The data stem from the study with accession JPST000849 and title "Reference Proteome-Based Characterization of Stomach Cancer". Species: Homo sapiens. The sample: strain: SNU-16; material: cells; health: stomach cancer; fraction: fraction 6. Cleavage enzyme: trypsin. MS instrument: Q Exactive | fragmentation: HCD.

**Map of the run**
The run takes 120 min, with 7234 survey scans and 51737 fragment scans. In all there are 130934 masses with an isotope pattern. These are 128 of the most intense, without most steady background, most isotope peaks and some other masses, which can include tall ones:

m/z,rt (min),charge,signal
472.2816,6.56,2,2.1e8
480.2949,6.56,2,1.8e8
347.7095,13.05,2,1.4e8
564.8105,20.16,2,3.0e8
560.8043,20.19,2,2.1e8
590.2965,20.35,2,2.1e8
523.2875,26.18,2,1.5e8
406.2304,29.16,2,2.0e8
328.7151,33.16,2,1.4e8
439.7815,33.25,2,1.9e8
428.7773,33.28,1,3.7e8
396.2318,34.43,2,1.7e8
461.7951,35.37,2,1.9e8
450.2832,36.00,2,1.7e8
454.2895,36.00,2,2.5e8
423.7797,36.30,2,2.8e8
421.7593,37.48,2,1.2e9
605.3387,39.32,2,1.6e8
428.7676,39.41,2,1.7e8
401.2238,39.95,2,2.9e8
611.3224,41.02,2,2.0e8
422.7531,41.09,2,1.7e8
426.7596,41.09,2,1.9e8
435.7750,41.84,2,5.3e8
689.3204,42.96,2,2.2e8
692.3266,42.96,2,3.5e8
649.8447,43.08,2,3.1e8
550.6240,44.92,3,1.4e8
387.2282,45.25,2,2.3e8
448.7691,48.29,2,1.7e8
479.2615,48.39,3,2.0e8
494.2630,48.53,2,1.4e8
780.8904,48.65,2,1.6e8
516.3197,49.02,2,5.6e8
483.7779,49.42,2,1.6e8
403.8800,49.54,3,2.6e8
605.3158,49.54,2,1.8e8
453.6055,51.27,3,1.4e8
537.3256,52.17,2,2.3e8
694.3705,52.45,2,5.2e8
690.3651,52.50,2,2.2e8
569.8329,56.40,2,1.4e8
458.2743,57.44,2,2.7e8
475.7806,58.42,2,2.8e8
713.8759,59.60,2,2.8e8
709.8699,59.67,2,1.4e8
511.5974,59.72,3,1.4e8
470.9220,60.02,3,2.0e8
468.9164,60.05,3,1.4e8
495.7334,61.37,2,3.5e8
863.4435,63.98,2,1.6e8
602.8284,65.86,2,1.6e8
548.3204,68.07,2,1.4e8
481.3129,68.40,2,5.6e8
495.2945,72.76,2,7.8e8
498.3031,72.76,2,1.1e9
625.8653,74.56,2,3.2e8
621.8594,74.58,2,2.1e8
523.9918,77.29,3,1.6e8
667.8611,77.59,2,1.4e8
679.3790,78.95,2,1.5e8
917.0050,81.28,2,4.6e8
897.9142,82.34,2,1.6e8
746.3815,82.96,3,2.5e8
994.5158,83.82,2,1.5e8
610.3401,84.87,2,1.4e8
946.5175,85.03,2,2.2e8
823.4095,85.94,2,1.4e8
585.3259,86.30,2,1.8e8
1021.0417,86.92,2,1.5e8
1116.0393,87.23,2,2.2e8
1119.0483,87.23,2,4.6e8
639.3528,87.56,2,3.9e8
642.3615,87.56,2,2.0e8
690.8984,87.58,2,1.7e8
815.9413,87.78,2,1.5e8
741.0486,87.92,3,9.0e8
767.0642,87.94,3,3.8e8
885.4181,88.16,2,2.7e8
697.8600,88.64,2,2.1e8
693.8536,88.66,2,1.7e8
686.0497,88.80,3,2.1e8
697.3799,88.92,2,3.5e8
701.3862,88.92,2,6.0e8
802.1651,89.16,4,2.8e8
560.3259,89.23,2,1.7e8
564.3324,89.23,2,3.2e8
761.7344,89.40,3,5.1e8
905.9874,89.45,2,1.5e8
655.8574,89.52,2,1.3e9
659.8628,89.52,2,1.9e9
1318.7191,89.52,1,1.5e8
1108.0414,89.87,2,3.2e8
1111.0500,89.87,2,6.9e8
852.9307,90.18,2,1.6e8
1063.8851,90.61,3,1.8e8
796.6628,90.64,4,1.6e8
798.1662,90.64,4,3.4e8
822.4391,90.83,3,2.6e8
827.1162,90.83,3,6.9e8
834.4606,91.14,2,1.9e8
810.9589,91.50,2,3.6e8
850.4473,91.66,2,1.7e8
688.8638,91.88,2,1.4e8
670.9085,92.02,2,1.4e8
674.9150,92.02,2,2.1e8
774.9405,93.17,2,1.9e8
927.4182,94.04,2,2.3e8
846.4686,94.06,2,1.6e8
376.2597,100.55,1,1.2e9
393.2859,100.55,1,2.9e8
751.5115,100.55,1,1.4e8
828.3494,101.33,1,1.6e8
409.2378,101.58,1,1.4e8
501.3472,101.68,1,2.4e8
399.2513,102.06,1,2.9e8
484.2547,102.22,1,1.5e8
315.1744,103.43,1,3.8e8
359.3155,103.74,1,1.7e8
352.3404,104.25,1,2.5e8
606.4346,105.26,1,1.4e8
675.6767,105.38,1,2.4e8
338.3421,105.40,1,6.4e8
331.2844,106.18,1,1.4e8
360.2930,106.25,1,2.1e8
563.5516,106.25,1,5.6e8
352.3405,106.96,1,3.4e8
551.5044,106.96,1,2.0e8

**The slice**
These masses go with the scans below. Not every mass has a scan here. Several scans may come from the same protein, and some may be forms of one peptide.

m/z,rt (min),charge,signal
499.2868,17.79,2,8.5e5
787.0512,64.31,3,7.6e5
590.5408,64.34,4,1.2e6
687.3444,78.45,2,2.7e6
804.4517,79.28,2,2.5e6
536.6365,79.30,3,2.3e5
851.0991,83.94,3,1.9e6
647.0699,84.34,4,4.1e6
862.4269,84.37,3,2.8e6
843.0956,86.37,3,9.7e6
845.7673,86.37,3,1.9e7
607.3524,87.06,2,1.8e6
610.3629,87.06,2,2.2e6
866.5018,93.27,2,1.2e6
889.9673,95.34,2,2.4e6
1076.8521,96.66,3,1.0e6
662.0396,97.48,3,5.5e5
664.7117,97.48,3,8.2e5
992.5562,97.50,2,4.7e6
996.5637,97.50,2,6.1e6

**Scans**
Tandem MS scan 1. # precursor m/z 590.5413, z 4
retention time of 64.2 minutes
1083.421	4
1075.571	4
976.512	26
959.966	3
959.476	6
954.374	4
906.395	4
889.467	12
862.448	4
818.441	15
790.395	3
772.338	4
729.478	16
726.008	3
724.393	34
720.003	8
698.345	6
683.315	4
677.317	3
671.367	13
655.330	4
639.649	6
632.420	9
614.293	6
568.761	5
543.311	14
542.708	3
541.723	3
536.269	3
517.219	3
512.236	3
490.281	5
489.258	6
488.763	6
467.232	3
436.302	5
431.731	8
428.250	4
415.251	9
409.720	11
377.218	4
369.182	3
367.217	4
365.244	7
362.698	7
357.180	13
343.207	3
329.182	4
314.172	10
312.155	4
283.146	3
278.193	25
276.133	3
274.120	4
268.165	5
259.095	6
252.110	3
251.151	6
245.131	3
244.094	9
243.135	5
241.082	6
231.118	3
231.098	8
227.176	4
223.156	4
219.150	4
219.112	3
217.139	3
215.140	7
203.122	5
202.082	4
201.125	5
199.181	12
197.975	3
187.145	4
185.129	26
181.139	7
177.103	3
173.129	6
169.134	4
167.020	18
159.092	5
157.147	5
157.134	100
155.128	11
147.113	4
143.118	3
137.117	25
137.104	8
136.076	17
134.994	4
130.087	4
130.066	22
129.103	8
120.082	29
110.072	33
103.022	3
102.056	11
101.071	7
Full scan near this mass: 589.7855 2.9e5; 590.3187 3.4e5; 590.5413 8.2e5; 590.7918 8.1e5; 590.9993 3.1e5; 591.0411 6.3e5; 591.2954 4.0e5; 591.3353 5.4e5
Putative peptide: AIEEGVNHM(ox)WTVSAFQQHPR(+6)
Confidence: 0.98
Source protein: Glucosamine-6-phosphate deaminase 1 (GNPDA1, P46926) (or a close relative)
Identified fragments: {"101.07": "imm Q", "102.06": "imm E", "110.07": "imm H", "120.08": "imm F", "157.13": "a2", "159.09": "imm W", "173.13": "int TV-CO", "181.14": "y1", "185.13": "b2", "201.13": "int TV", "215.14": "int IE-CO", "219.11": "int AF", "231.10": "int EE-CO", "241.08": "int EE-H2O", "243.14": "int IE", "252.11": "int NH", "259.10": "int EE", "276.13": "int FQ", "278.19": "y2", "314.17": "b3", "409.72": "y6 2+", "415.25": "y3", "488.76": "y8 2+", "543.31": "y4", "639.65": "y16 3+", "671.37": "y5", "683.32": "b12-H2O 2+", "818.44": "y6", "889.47": "y7", "959.48": "y8-NH3", "976.51": "y8", "1075.57": "y9"}

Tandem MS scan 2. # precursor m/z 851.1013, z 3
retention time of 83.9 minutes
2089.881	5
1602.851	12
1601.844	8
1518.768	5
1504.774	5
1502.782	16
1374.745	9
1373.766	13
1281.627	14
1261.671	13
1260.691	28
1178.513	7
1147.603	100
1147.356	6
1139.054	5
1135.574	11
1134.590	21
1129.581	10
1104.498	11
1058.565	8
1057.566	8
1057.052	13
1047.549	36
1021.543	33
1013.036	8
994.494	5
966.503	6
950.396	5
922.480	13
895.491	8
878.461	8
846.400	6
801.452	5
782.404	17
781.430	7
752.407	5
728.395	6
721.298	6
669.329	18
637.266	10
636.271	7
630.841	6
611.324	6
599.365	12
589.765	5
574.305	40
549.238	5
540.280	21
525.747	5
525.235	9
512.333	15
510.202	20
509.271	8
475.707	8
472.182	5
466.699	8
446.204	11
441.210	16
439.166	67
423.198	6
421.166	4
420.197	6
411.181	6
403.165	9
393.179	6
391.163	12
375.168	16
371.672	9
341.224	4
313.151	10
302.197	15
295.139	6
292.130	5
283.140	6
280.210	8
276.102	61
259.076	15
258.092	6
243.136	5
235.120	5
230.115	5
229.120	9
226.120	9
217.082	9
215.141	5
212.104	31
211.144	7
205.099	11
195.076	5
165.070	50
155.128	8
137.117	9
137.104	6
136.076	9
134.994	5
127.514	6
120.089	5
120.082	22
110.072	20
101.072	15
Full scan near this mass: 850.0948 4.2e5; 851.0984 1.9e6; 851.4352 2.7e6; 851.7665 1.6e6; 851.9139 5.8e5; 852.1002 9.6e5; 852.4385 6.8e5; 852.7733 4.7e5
Putative peptide: M(ox)QYAPNTQVEILPQGHESPIFK(+8)
Confidence: 0.99
Source protein: Macrophage-capping protein (CAPG, P40121)
Identified fragments: {"101.07": "imm Q", "110.07": "imm H", "120.08": "imm F", "136.08": "imm Y", "137.12": "y1-H2O", "155.13": "y1", "211.14": "int LP", "212.10": "b2-CH4SO", "215.14": "int EI-CO", "217.08": "int ES", "226.12": "int PQ", "229.12": "int VE", "230.12": "int TQ", "243.14": "int EI", "258.09": "b2-H2O", "259.08": "b2-NH3", "276.10": "b2", "283.14": "int APN", "292.13": "int QY", "295.14": "int PNT-H2O", "302.20": "y2", "313.15": "int PNT", "375.17": "b3-CH4SO", "420.20": "int PQGH", "439.17": "b3", "441.21": "int PNTQ", "446.20": "b4-CH4SO", "510.20": "b4", "512.33": "y4", "540.28": "int PNTQV", "549.24": "int PQGHE", "574.31": "y10 2+", "599.37": "y5", "630.84": "y11 2+", "636.27": "int PQGHES", "721.30": "b6", "728.40": "y6", "801.45": "y14 2+", "922.48": "y8", "950.40": "b8", "1013.04": "y18-NH3 2+", "1021.54": "y18 2+", "1057.05": "y19 2+", "1129.58": "y10-H2O", "1147.60": "y10", "1178.51": "b10", "1260.69": "y11", "1373.77": "y12"}

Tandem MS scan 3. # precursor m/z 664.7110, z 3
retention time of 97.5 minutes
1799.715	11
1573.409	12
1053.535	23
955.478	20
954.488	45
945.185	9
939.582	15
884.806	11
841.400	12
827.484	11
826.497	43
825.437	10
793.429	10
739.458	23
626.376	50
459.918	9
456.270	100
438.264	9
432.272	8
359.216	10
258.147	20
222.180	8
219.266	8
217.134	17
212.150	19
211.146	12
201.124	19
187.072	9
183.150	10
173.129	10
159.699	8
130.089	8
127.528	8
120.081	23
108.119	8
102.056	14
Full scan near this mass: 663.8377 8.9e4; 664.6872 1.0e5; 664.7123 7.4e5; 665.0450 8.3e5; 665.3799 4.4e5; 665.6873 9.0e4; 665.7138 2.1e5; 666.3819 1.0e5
Putative peptide: LPIDVTEGEVISLGLPFGK(+8)
Confidence: 0.99
Source protein: Polypyrimidine tract-binding protein 1 (PTBP1, P26599)
Identified fragments: {"102.06": "imm E", "120.08": "imm F", "173.13": "int VT-CO", "183.15": "a2", "187.07": "int EG", "201.12": "int VT", "211.15": "b2", "212.15": "y2", "258.15": "int SLG", "359.22": "y3", "456.27": "y4", "626.38": "y6", "739.46": "y7", "825.44": "b8", "826.50": "y8", "939.58": "y9", "954.49": "b9", "1053.54": "b10"}

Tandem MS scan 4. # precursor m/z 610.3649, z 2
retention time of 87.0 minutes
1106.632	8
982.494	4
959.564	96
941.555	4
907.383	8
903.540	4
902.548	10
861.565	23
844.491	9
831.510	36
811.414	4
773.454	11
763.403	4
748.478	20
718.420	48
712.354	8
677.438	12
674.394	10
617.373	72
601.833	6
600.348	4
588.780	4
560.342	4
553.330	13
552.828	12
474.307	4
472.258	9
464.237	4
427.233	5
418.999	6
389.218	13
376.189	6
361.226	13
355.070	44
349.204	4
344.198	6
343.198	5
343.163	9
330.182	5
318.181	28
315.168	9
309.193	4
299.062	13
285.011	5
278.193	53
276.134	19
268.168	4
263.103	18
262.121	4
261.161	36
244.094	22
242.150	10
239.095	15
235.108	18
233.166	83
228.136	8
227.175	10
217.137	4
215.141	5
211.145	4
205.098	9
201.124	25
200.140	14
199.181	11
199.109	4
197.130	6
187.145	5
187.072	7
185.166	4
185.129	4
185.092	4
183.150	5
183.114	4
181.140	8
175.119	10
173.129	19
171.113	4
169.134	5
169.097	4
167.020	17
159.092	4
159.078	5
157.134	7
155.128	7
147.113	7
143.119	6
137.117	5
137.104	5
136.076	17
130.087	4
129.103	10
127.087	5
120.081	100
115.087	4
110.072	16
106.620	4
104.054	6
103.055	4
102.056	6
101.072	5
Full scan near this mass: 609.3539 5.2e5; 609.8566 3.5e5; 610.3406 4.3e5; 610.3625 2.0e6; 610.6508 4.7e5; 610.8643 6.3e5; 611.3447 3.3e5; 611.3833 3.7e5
Putative peptide: LFGALTPLEPR(+6)
Confidence: 0.99
Source protein: AP-3 complex subunit delta-1 (AP3D1, O14617)
Identified fragments: {"102.06": "imm E", "120.08": "imm F", "157.13": "int AL-CO", "171.11": "int TP-CO", "181.14": "y1", "183.15": "int PL-CO", "185.13": "int AL", "187.15": "int LT-CO", "197.13": "int LT-H2O", "199.11": "int TP", "205.10": "int FG", "211.15": "int PL", "215.14": "int LT", "233.17": "a2", "242.15": "int GAL", "261.16": "b2", "276.13": "int FGA", "278.19": "y2", "309.19": "y5 2+", "318.18": "b3", "343.20": "int GALT", "361.23": "a4", "389.22": "b4", "600.35": "y5-NH3", "617.37": "y5", "718.42": "y6", "831.51": "y7", "902.55": "y8", "941.56": "y9-H2O", "959.56": "y9", "1106.63": "y10"}

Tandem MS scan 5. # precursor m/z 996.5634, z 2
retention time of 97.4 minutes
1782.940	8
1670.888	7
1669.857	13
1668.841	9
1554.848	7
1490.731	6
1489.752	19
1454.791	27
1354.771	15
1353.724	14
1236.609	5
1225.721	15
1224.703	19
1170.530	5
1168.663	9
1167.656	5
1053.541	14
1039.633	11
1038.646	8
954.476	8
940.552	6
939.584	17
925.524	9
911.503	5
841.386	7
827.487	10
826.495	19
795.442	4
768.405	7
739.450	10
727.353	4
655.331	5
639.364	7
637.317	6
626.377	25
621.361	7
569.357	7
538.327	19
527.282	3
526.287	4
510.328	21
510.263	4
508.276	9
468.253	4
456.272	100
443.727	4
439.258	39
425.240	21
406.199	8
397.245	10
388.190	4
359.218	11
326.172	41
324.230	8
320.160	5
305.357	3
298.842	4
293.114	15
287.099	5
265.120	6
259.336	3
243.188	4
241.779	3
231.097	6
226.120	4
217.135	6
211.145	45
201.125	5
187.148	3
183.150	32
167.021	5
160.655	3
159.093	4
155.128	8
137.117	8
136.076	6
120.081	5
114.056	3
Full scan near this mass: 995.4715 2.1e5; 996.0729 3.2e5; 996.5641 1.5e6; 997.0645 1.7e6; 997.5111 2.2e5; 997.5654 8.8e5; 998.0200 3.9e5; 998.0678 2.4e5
The same neutral mass as scan 3, at another charge and at about the same time. Recurring here: that scan's b9, b10, y3, y4, y6, y7, y8 and y9.
Putative peptide: LPIDVTEGEVISLGLPFGK(+8)
Confidence: 0.99
Source protein: Polypyrimidine tract-binding protein 1 (PTBP1, P26599)
Identified fragments: {"120.08": "imm F", "137.12": "y1-H2O", "155.13": "y1", "183.15": "a2", "201.13": "int VT", "211.15": "b2", "231.10": "int TE", "324.23": "b3", "326.17": "int PID", "359.22": "y3", "425.24": "int PIDV", "439.26": "b4", "456.27": "y4", "510.33": "a5", "526.29": "int PIDVT", "538.33": "b5", "569.36": "y5", "621.36": "b6-H2O", "626.38": "y6", "639.36": "b6", "655.33": "int PIDVTE", "739.45": "y7", "768.41": "b7", "826.50": "y8", "939.58": "y9", "954.48": "b9", "1038.65": "y10", "1053.54": "b10", "1224.70": "y12", "1353.72": "y13", "1454.79": "y14"}

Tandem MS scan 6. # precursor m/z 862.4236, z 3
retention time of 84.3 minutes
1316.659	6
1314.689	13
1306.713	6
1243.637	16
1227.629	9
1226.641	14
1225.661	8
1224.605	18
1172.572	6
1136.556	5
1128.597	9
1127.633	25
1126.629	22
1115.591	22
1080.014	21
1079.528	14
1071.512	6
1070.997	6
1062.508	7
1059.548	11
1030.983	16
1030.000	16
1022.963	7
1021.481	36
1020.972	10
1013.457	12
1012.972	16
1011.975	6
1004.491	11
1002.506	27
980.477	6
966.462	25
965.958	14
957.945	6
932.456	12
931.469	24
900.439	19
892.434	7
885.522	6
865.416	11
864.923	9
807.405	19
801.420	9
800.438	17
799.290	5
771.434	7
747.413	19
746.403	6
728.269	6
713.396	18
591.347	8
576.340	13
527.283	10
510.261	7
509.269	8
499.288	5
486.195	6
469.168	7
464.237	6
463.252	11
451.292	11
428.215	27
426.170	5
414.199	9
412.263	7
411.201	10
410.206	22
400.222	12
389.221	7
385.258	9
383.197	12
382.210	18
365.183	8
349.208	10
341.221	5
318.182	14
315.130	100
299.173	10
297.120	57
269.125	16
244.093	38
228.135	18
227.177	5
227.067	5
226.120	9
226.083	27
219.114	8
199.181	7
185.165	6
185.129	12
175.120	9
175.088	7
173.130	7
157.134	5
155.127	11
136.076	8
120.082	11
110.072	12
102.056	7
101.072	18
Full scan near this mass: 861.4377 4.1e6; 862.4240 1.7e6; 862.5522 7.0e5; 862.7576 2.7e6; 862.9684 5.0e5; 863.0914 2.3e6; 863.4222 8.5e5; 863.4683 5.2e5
Putative peptide: ENALVQMADGNQAQLAMSHLNGHK(+8)
Confidence: 0.99
Source protein: Polypyrimidine tract-binding protein 1 (PTBP1, P26599)
Identified fragments: {"101.07": "imm Q", "102.06": "a1", "110.07": "imm H", "155.13": "y1", "157.13": "int AL-CO", "185.13": "int AL", "226.08": "b2-H2O", "227.07": "b2-NH3", "228.14": "int VQ", "244.09": "b2", "297.12": "b3-H2O", "299.17": "int NAL", "315.13": "b3", "341.22": "int LVQ", "349.21": "y3", "400.22": "a4", "410.21": "b4-H2O", "428.22": "b4", "463.25": "y4", "499.29": "a5", "509.27": "b5-H2O", "510.26": "b5-NH3", "527.28": "b5", "576.34": "y5", "713.40": "y6", "807.41": "y15 2+", "864.92": "y16 2+", "900.44": "y17 2+", "931.47": "y8", "965.96": "y18 2+", "966.46": "y18 2+ 13C", "1002.51": "y9", "1021.48": "y19-NH3 2+", "1030.00": "y19 2+", "1079.53": "y20 2+", "1115.59": "y10", "1314.69": "y12"}

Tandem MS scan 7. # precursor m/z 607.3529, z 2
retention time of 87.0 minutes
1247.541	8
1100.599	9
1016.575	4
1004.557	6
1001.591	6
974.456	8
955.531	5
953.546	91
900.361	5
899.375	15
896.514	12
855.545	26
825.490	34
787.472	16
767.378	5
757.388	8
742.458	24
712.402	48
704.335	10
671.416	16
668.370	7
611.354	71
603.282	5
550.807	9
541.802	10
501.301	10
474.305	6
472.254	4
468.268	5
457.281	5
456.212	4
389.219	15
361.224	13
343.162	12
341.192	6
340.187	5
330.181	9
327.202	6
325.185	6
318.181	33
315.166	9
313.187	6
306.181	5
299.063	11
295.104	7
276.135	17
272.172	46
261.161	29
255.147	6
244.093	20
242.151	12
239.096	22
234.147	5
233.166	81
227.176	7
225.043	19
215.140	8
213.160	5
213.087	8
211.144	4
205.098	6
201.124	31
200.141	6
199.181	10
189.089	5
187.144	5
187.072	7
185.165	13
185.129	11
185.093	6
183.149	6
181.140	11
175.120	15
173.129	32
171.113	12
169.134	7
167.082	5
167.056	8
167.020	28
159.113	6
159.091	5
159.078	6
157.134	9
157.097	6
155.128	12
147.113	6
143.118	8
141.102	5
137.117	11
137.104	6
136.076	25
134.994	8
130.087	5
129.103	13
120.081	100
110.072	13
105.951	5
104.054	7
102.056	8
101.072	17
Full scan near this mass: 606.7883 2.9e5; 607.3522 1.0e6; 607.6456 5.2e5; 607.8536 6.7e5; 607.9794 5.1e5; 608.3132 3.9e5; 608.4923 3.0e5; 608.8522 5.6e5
Compared with scan 4, the neutral mass is about 6.02 Da lighter. Shared peaks include that scan's b2, b3 and b4. Moved by the same mass, divided by the ion's charge: scan 4's y1 to 175.12, y2 to 272.17, y5 to 611.35, y5 2+ to 306.18, y6 to 712.40.
Putative peptide: LFGALTPLEPR
Confidence: 0.99
Source protein: AP-3 complex subunit delta-1 (AP3D1, O14617)
Identified fragments: {"102.06": "imm E", "120.08": "imm F", "157.13": "int AL-CO", "175.12": "y1", "183.15": "int PL-CO", "185.13": "int AL", "187.14": "int LT-CO", "205.10": "int FG", "211.14": "int PL", "215.14": "int LT", "233.17": "a2", "242.15": "int GAL", "255.15": "y2-NH3", "261.16": "b2", "272.17": "y2", "276.14": "int FGA", "306.18": "y5 2+", "318.18": "b3", "340.19": "int PLE", "361.22": "a4", "389.22": "b4", "468.27": "y9-H2O 2+", "541.80": "y10-H2O 2+", "550.81": "y10 2+", "611.35": "y5", "712.40": "y6", "825.49": "y7", "896.51": "y8", "953.55": "y9"}

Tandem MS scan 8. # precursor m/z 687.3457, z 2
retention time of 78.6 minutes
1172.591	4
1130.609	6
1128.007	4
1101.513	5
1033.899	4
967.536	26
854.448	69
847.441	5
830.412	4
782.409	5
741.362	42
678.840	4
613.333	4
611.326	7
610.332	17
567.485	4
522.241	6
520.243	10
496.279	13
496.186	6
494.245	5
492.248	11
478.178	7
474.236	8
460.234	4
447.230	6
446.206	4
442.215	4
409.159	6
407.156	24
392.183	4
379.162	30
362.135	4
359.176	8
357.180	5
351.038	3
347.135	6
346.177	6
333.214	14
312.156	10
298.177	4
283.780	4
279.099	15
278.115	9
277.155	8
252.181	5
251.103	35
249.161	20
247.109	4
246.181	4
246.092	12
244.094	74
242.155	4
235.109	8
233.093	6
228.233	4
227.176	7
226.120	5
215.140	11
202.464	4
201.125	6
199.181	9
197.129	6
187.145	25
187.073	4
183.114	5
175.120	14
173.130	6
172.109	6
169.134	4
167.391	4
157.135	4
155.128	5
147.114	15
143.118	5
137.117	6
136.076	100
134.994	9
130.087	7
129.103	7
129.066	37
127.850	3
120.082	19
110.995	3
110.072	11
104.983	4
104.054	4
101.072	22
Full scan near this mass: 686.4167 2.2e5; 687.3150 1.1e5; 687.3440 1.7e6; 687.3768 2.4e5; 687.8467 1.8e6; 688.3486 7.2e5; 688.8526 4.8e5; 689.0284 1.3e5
Putative peptide: GADYIIMNYSVK
Confidence: 0.99
Source protein: START domain-containing protein 10 (STARD10, Q9Y365)
Identified fragments: {"101.07": "a2", "104.05": "imm M", "129.07": "b2", "129.10": "y1-H2O", "130.09": "y1-NH3", "136.08": "imm Y", "147.11": "y1", "187.07": "int AD", "199.18": "int II-CO", "227.18": "int II", "233.09": "int YS-H2O", "244.09": "b3", "246.09": "int MN", "246.18": "y2", "249.16": "int YI-CO", "251.10": "int YS", "277.16": "int YI", "278.12": "int NY", "279.10": "int DY", "333.21": "y3", "359.18": "int IMN", "379.16": "a4", "392.18": "int DYI", "407.16": "b4", "492.25": "a5", "496.19": "int MNYS", "496.28": "y4", "520.24": "b5", "522.24": "int IMNY", "678.84": "precursor-NH3 2+", "741.36": "y6", "854.45": "y7", "967.54": "y8", "1130.61": "y9"}

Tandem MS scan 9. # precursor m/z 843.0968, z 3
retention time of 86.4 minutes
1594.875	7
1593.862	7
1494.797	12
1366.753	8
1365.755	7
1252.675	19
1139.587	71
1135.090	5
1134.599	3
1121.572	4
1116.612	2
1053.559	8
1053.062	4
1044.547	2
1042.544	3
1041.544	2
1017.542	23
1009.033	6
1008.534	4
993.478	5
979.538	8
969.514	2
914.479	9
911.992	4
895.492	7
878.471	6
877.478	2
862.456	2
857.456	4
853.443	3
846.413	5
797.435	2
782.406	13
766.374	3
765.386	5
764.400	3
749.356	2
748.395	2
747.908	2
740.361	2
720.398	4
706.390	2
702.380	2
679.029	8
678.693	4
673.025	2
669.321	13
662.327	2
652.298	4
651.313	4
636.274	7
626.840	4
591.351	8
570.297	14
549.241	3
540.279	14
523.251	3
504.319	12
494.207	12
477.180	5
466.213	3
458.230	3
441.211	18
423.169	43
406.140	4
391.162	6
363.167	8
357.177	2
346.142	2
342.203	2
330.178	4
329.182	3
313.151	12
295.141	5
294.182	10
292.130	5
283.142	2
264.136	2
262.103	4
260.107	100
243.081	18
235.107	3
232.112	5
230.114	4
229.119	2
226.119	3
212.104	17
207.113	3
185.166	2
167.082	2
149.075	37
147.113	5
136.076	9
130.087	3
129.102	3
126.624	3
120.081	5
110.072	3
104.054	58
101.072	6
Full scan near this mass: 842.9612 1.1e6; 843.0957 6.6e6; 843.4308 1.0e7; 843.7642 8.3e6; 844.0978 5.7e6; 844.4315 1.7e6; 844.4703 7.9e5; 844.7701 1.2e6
Putative peptide: MQYAPNTQVEILPQGHESPIFK
Confidence: 0.99
Source protein: Macrophage-capping protein (CAPG, P40121)
Identified fragments: {"101.07": "imm Q", "104.05": "imm M", "110.07": "imm H", "120.08": "imm F", "129.10": "y1-H2O", "130.09": "y1-NH3", "136.08": "imm Y", "147.11": "y1", "207.11": "int YA-CO", "212.10": "int PN", "226.12": "int PQ", "229.12": "int VE", "230.11": "int TQ", "232.11": "a2", "235.11": "int YA", "243.08": "b2-NH3", "260.11": "b2", "264.14": "int QY-CO", "283.14": "int APN", "292.13": "int QY", "294.18": "y2", "295.14": "int PNT-H2O", "313.15": "int PNT", "329.18": "int TQV", "342.20": "int VEI", "357.18": "int QVE", "363.17": "int QYA", "406.14": "b3-NH3", "423.17": "b3", "441.21": "int PNTQ", "466.21": "a4", "477.18": "b4-NH3", "494.21": "b4", "504.32": "y4", "540.28": "int PNTQV", "549.24": "int PQGHE", "570.30": "y10 2+", "591.35": "y5", "626.84": "y11 2+", "636.27": "int PQGHES", "669.32": "int PNTQVE", "702.38": "y6-H2O", "720.40": "y6", "747.91": "y13 2+", "797.44": "y14 2+", "857.46": "y7", "911.99": "y16 2+", "914.48": "y8", "1008.53": "y18-H2O 2+", "1009.03": "y18-NH3 2+", "1017.54": "y18 2+", "1042.54": "y9", "1044.55": "y19-NH3 2+", "1053.06": "y19 2+", "1053.56": "y19 2+ 13C", "1121.57": "y10-H2O", "1134.60": "y20 2+", "1139.59": "y10", "1252.68": "y11", "1365.76": "y12", "1366.75": "y12 13C", "1494.80": "y13", "1593.86": "y14", "1594.88": "y14 13C"}

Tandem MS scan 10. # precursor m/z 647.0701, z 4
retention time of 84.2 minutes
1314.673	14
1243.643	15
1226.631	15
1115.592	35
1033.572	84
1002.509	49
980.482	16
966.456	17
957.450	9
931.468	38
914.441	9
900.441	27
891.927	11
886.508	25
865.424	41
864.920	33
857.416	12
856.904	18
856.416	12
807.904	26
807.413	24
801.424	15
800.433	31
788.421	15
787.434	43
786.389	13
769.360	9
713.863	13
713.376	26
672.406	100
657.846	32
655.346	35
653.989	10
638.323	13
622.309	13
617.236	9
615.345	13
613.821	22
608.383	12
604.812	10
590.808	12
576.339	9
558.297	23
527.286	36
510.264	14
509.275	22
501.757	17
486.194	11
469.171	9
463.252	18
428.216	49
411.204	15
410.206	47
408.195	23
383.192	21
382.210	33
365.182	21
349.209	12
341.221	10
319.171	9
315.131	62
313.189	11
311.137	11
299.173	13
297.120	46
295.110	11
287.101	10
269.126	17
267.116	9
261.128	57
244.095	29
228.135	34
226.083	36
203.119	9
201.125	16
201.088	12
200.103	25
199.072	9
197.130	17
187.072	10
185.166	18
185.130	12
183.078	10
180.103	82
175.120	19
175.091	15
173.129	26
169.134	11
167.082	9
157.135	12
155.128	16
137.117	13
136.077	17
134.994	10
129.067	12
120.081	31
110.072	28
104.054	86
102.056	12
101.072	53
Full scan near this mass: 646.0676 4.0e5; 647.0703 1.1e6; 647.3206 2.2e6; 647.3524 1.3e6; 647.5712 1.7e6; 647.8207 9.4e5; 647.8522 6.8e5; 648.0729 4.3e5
The same neutral mass as scan 6, in a different charge state and at about the same time. Recurring here: that scan's y5, y8, y9, y10, y12, y15 2+, y16 2+ and y17 2+.
Putative peptide: ENALVQMADGNQAQLAMSHLNGHK(+8)
Confidence: 0.99
Source protein: Polypyrimidine tract-binding protein 1 (PTBP1, P26599)
Identified fragments: {"101.07": "imm Q", "102.06": "a1", "104.05": "imm M", "110.07": "imm H", "137.12": "y1-H2O", "155.13": "y1", "157.14": "int AL-CO", "185.13": "int AL", "187.07": "int AD", "200.10": "int QA", "226.08": "b2-H2O", "228.14": "int VQ", "244.10": "b2", "287.10": "int DGN", "297.12": "b3-H2O", "299.17": "int NAL", "313.19": "int AQL", "315.13": "b3", "341.22": "int LVQ", "349.21": "y3", "410.21": "b4-H2O", "428.22": "b4", "463.25": "y4", "501.76": "y9 2+", "509.28": "b5-H2O", "510.26": "b5-NH3", "527.29": "b5", "558.30": "y10 2+", "576.34": "y5", "613.82": "y11-NH3 2+", "638.32": "b6-NH3", "655.35": "b6", "657.85": "y12 2+", "769.36": "b7-NH3", "786.39": "b7", "800.43": "y7", "807.41": "y15 2+", "856.42": "y16-NH3 2+", "857.42": "b8", "864.92": "y16 2+", "865.42": "y16 2+ 13C", "891.93": "y17-NH3 2+", "900.44": "y17 2+", "914.44": "y8-NH3", "931.47": "y8", "957.45": "y18-NH3 2+", "1002.51": "y9", "1115.59": "y10", "1226.63": "y11-NH3", "1243.64": "y11", "1314.67": "y12"}

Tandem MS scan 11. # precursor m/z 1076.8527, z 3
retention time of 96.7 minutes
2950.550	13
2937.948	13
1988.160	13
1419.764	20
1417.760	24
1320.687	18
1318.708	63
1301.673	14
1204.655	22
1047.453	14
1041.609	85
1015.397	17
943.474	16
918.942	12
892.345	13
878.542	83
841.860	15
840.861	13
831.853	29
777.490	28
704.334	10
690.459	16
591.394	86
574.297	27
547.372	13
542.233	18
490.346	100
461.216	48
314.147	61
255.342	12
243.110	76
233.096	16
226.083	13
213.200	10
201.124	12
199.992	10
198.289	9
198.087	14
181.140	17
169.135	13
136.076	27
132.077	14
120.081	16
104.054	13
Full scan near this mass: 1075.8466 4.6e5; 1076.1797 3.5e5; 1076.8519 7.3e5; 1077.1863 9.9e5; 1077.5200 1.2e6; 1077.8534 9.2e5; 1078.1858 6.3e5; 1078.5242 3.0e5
Putative peptide: NQAFIEM(ox)NTEEAANTMVNYYTSVTPVLR(+6)
Confidence: 0.95
Source protein: Polypyrimidine tract-binding protein 1 (PTBP1, P26599)
Identified fragments: {"104.05": "imm M", "120.08": "imm F", "136.08": "imm Y", "181.14": "y1", "201.12": "int VT", "226.08": "b2-NH3", "233.10": "int TM", "243.11": "b2", "314.15": "b3", "461.22": "b4", "490.35": "y4", "574.30": "b5", "591.39": "y5", "690.46": "y6", "777.49": "y7", "878.54": "y8", "1041.61": "y9", "1047.45": "b9-H2O", "1204.66": "y10", "1301.67": "y11-NH3", "1318.71": "y11", "1417.76": "y12"}

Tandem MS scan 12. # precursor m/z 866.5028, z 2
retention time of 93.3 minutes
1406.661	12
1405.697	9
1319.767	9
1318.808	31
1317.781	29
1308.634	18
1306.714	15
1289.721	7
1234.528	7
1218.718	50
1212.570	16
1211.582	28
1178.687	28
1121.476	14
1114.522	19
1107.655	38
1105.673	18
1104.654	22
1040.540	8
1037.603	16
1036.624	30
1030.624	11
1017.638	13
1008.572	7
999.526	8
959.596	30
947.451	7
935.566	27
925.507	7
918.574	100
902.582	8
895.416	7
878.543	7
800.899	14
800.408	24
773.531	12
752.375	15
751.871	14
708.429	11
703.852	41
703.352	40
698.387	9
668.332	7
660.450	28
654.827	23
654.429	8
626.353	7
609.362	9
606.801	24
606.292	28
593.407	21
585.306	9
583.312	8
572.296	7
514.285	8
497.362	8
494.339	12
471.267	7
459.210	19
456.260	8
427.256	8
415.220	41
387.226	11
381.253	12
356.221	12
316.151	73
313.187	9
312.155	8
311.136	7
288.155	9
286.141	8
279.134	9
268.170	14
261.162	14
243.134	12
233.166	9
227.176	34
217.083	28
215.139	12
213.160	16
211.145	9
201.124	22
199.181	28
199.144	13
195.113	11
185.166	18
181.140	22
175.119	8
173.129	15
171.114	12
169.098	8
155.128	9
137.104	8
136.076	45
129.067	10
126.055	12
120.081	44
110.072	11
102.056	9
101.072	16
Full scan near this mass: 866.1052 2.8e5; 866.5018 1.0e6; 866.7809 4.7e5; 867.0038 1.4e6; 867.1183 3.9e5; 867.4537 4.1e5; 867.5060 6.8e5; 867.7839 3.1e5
Putative peptide: TDVVVNSVPLDLVLSR(+6)
Confidence: 0.99
Source protein: Protein mono-ADP-ribosyltransferase PARP14 (PARP14, Q460N5)
Identified fragments: {"181.14": "y1", "217.08": "b2", "268.17": "y2", "288.16": "a3", "313.19": "int VVN", "316.15": "b3", "381.25": "y3", "387.23": "a4", "415.22": "b4", "514.29": "b5", "593.41": "y5", "708.43": "y6", "918.57": "y8", "1017.64": "y9", "1104.65": "y10", "1218.72": "y11", "1317.78": "y12"}

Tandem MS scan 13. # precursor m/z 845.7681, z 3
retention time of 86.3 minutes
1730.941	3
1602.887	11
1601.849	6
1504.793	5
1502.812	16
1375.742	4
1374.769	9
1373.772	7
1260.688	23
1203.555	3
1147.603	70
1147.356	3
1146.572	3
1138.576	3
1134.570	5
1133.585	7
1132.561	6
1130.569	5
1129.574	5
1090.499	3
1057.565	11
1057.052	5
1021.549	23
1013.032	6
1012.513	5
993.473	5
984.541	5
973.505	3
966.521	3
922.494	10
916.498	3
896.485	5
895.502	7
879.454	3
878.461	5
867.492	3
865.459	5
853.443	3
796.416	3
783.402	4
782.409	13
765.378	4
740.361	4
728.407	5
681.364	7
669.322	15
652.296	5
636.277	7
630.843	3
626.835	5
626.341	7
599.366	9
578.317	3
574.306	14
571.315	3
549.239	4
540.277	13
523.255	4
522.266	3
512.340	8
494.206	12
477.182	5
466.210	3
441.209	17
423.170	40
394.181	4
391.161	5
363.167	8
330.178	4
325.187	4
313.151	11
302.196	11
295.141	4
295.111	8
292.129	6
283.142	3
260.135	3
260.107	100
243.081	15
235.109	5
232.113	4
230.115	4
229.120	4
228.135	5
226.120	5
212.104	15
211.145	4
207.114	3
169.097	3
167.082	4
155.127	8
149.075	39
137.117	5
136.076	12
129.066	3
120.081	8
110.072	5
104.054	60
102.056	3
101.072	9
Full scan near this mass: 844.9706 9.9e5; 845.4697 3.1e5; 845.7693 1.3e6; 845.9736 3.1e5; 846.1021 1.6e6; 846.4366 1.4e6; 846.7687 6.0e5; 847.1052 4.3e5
Compared with scan 9, this peptide measures about 8.01 Da heavier. Shared peaks include that scan's b2, b3 and b4. Moved by the same mass: that scan's y1 to 155.13, y2 to 302.20, y4 to 512.34, y5 to 599.37, y6 to 728.41.
Putative peptide: MQYAPNTQVEILPQGHESPIFK(+8)
Confidence: 0.99
Source protein: Macrophage-capping protein (CAPG, P40121)
Identified fragments: {"101.07": "imm Q", "102.06": "imm E", "104.05": "imm M", "110.07": "imm H", "120.08": "imm F", "136.08": "imm Y", "137.12": "y1-H2O", "155.13": "y1", "169.10": "int AP", "207.11": "int YA-CO", "211.15": "int LP", "212.10": "int PN", "226.12": "int PQ", "228.14": "int QV", "229.12": "int VE", "230.12": "int TQ", "232.11": "a2", "235.11": "int YA", "243.08": "b2-NH3", "260.11": "b2", "283.14": "int APN", "292.13": "int QY", "295.14": "int PNT-H2O", "302.20": "y2", "313.15": "int PNT", "363.17": "int QYA", "423.17": "b3", "441.21": "int PNTQ", "466.21": "a4", "477.18": "b4-NH3", "494.21": "b4", "512.34": "y4", "540.28": "int PNTQV", "549.24": "int PQGHE", "574.31": "y10 2+", "599.37": "y5", "630.84": "y11 2+", "636.28": "int PQGHES", "669.32": "int PNTQVE", "728.41": "y6", "865.46": "y7", "922.49": "y8", "1013.03": "y18-NH3 2+", "1021.55": "y18 2+", "1057.05": "y19 2+", "1129.57": "y10-H2O", "1130.57": "y10-NH3", "1138.58": "y20 2+", "1147.60": "y10", "1260.69": "y11", "1373.77": "y12", "1374.77": "y12 13C", "1502.81": "y13"}

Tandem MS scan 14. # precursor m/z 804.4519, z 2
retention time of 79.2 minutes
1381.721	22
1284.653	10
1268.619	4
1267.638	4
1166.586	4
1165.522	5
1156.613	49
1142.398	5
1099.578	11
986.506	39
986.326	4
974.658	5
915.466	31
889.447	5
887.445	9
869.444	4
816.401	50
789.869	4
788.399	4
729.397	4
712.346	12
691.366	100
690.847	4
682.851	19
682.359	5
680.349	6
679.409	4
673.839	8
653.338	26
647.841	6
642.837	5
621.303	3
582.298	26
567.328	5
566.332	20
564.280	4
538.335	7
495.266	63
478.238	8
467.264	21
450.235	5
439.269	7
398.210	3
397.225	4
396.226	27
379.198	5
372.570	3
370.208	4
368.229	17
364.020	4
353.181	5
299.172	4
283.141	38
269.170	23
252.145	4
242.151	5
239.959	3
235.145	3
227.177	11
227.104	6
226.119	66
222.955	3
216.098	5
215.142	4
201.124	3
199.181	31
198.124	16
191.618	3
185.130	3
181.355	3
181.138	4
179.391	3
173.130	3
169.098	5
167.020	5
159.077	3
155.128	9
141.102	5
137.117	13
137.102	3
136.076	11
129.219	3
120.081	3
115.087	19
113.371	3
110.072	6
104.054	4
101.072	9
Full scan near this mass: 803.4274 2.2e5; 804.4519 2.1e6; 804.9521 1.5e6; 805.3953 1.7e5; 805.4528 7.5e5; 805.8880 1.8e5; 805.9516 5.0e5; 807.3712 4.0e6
Putative peptide: LLPQGLAVYASPENK(+8)
Confidence: 0.99
Source protein: Large ribosomal subunit protein bL9m (MRPL9, Q9BYD2)
Identified fragments: {"101.07": "imm Q", "136.08": "imm Y", "137.12": "y1-H2O", "155.13": "y1", "159.08": "int AS", "185.13": "int LA", "198.12": "int PQ-CO", "199.18": "a2", "226.12": "int PQ", "227.10": "int PE", "227.18": "b2", "242.15": "int GLA", "252.15": "y2-NH3", "269.17": "y2", "283.14": "int PQG", "299.17": "int QGL", "370.21": "int QGLA", "396.23": "int LPQG", "398.21": "y3", "467.26": "int PQGLA", "478.24": "y4-NH3", "495.27": "y4", "564.28": "y5-H2O", "566.33": "int PQGLAV", "582.30": "y5", "642.84": "y12 2+", "653.34": "y6", "682.36": "y13-H2O 2+", "682.85": "y13-NH3 2+", "691.37": "y13 2+", "816.40": "y7", "915.47": "y8", "986.51": "y9", "1099.58": "y10", "1156.61": "y11", "1267.64": "y12-NH3", "1284.65": "y12", "1381.72": "y13"}

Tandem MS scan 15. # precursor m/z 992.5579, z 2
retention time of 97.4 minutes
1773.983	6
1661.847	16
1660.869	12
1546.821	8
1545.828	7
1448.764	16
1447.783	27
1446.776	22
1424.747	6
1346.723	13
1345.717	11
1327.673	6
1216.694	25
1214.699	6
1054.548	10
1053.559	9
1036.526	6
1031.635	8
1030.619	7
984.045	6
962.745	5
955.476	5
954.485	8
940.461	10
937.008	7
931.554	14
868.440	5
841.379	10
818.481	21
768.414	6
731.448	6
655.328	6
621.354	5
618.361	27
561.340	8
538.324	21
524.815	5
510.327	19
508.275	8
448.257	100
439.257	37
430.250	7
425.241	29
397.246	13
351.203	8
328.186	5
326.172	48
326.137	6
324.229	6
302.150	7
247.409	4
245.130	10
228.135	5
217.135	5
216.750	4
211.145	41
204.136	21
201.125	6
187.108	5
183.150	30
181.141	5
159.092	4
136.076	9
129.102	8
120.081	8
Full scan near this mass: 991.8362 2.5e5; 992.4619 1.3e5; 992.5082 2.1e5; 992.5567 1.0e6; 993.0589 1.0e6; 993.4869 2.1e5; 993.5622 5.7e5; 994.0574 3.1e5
Compared with scan 3, the neutral mass is about 8.01 Da lighter. Shared peaks include that scan's b2 and b9. Shifted by that mass: that scan's y2 to 204.14, y3 to 351.20, y4 to 448.26, y6 to 618.36, y7 to 731.45.
Putative peptide: LPIDVTEGEVISLGLPFGK
Confidence: 0.99
Source protein: Polypyrimidine tract-binding protein 1 (PTBP1, P26599)
Identified fragments: {"120.08": "imm F", "129.10": "y1-H2O", "183.15": "a2", "187.11": "y2-NH3", "201.13": "int VT", "204.14": "y2", "211.15": "b2", "217.14": "int PF-CO", "245.13": "int PF", "302.15": "int PFG", "324.23": "b3", "326.17": "int PID", "328.19": "int IDV", "351.20": "y3", "425.24": "int PIDV", "439.26": "b4", "448.26": "y4", "510.33": "a5", "538.32": "b5", "561.34": "y5", "618.36": "y6", "621.35": "b6-H2O", "655.33": "int PIDVTE", "731.45": "y7", "768.41": "b7", "818.48": "y8", "931.55": "y9", "954.49": "b9", "984.05": "precursor-NH3 2+", "1030.62": "y10", "1053.56": "b10", "1216.69": "y12", "1345.72": "y13", "1346.72": "y13 13C", "1446.78": "y14", "1447.78": "y14 13C", "1545.83": "y15", "1546.82": "y15 13C", "1660.87": "y16", "1773.98": "y17"}

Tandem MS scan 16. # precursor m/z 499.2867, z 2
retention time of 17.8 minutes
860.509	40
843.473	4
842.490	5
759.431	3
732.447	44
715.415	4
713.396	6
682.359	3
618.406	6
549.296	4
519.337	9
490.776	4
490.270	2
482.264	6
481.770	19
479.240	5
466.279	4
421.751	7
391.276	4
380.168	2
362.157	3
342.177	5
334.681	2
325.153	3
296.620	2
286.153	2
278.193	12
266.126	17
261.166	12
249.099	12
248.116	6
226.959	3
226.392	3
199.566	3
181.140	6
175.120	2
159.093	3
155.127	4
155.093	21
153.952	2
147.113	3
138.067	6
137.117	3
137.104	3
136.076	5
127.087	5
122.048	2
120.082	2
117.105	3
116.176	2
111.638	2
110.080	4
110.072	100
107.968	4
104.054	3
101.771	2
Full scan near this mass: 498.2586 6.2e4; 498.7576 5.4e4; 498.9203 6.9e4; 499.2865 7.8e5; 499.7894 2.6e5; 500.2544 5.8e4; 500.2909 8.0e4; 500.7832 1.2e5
Putative peptide: HQNVQLPR(+6)
Confidence: 0.99
Source protein: Polypyrimidine tract-binding protein 1 (PTBP1, P26599)
Identified fragments: {"110.07": "imm H", "181.14": "y1", "248.12": "b2-H2O", "249.10": "b2-NH3", "261.17": "y2-NH3", "266.13": "b2", "278.19": "y2", "342.18": "int QNV", "362.16": "b3-H2O", "380.17": "b3", "391.28": "y3", "479.24": "b4", "490.78": "precursor-NH3 2+", "519.34": "y4", "618.41": "y5", "715.42": "y6-NH3", "732.45": "y6", "843.47": "y7-NH3", "860.51": "y7"}

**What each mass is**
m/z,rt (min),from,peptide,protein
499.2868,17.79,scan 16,HQNVQLPR(+6),PTBP1
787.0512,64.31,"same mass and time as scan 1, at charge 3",AIEEGVNHM(ox)WTVSAFQQHPR(+6),GNPDA1 (or a close relative)
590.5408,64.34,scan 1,AIEEGVNHM(ox)WTVSAFQQHPR(+6),GNPDA1 (or a close relative)
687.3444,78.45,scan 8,GADYIIMNYSVK,STARD10
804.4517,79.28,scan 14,LLPQGLAVYASPENK(+8),MRPL9
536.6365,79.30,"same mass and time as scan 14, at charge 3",LLPQGLAVYASPENK(+8),MRPL9
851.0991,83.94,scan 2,M(ox)QYAPNTQVEILPQGHESPIFK(+8),CAPG
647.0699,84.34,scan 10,ENALVQMADGNQAQLAMSHLNGHK(+8),PTBP1
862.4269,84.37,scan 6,ENALVQMADGNQAQLAMSHLNGHK(+8),PTBP1
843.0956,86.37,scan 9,MQYAPNTQVEILPQGHESPIFK,CAPG
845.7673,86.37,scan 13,MQYAPNTQVEILPQGHESPIFK(+8),CAPG
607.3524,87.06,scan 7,LFGALTPLEPR,AP3D1
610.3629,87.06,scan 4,LFGALTPLEPR(+6),AP3D1
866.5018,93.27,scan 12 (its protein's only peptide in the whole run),TDVVVNSVPLDLVLSR(+6),PARP14 (rests on one peptide)
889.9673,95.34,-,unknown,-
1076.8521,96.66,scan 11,NQAFIEM(ox)NTEEAANTMVNYYTSVTPVLR(+6),PTBP1
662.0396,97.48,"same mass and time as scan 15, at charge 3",LPIDVTEGEVISLGLPFGK,PTBP1
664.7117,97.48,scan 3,LPIDVTEGEVISLGLPFGK(+8),PTBP1
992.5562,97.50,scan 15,LPIDVTEGEVISLGLPFGK,PTBP1
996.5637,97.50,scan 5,LPIDVTEGEVISLGLPFGK(+8),PTBP1

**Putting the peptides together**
- Scans 3, 5, 6, 10, 11, 15 and 16: 4 peptides of Polypyrimidine tract-binding protein 1 (PTBP1, P26599). These scans cover residues 66-84, 95-122, 401-424 and 437-444 of its 557 residues.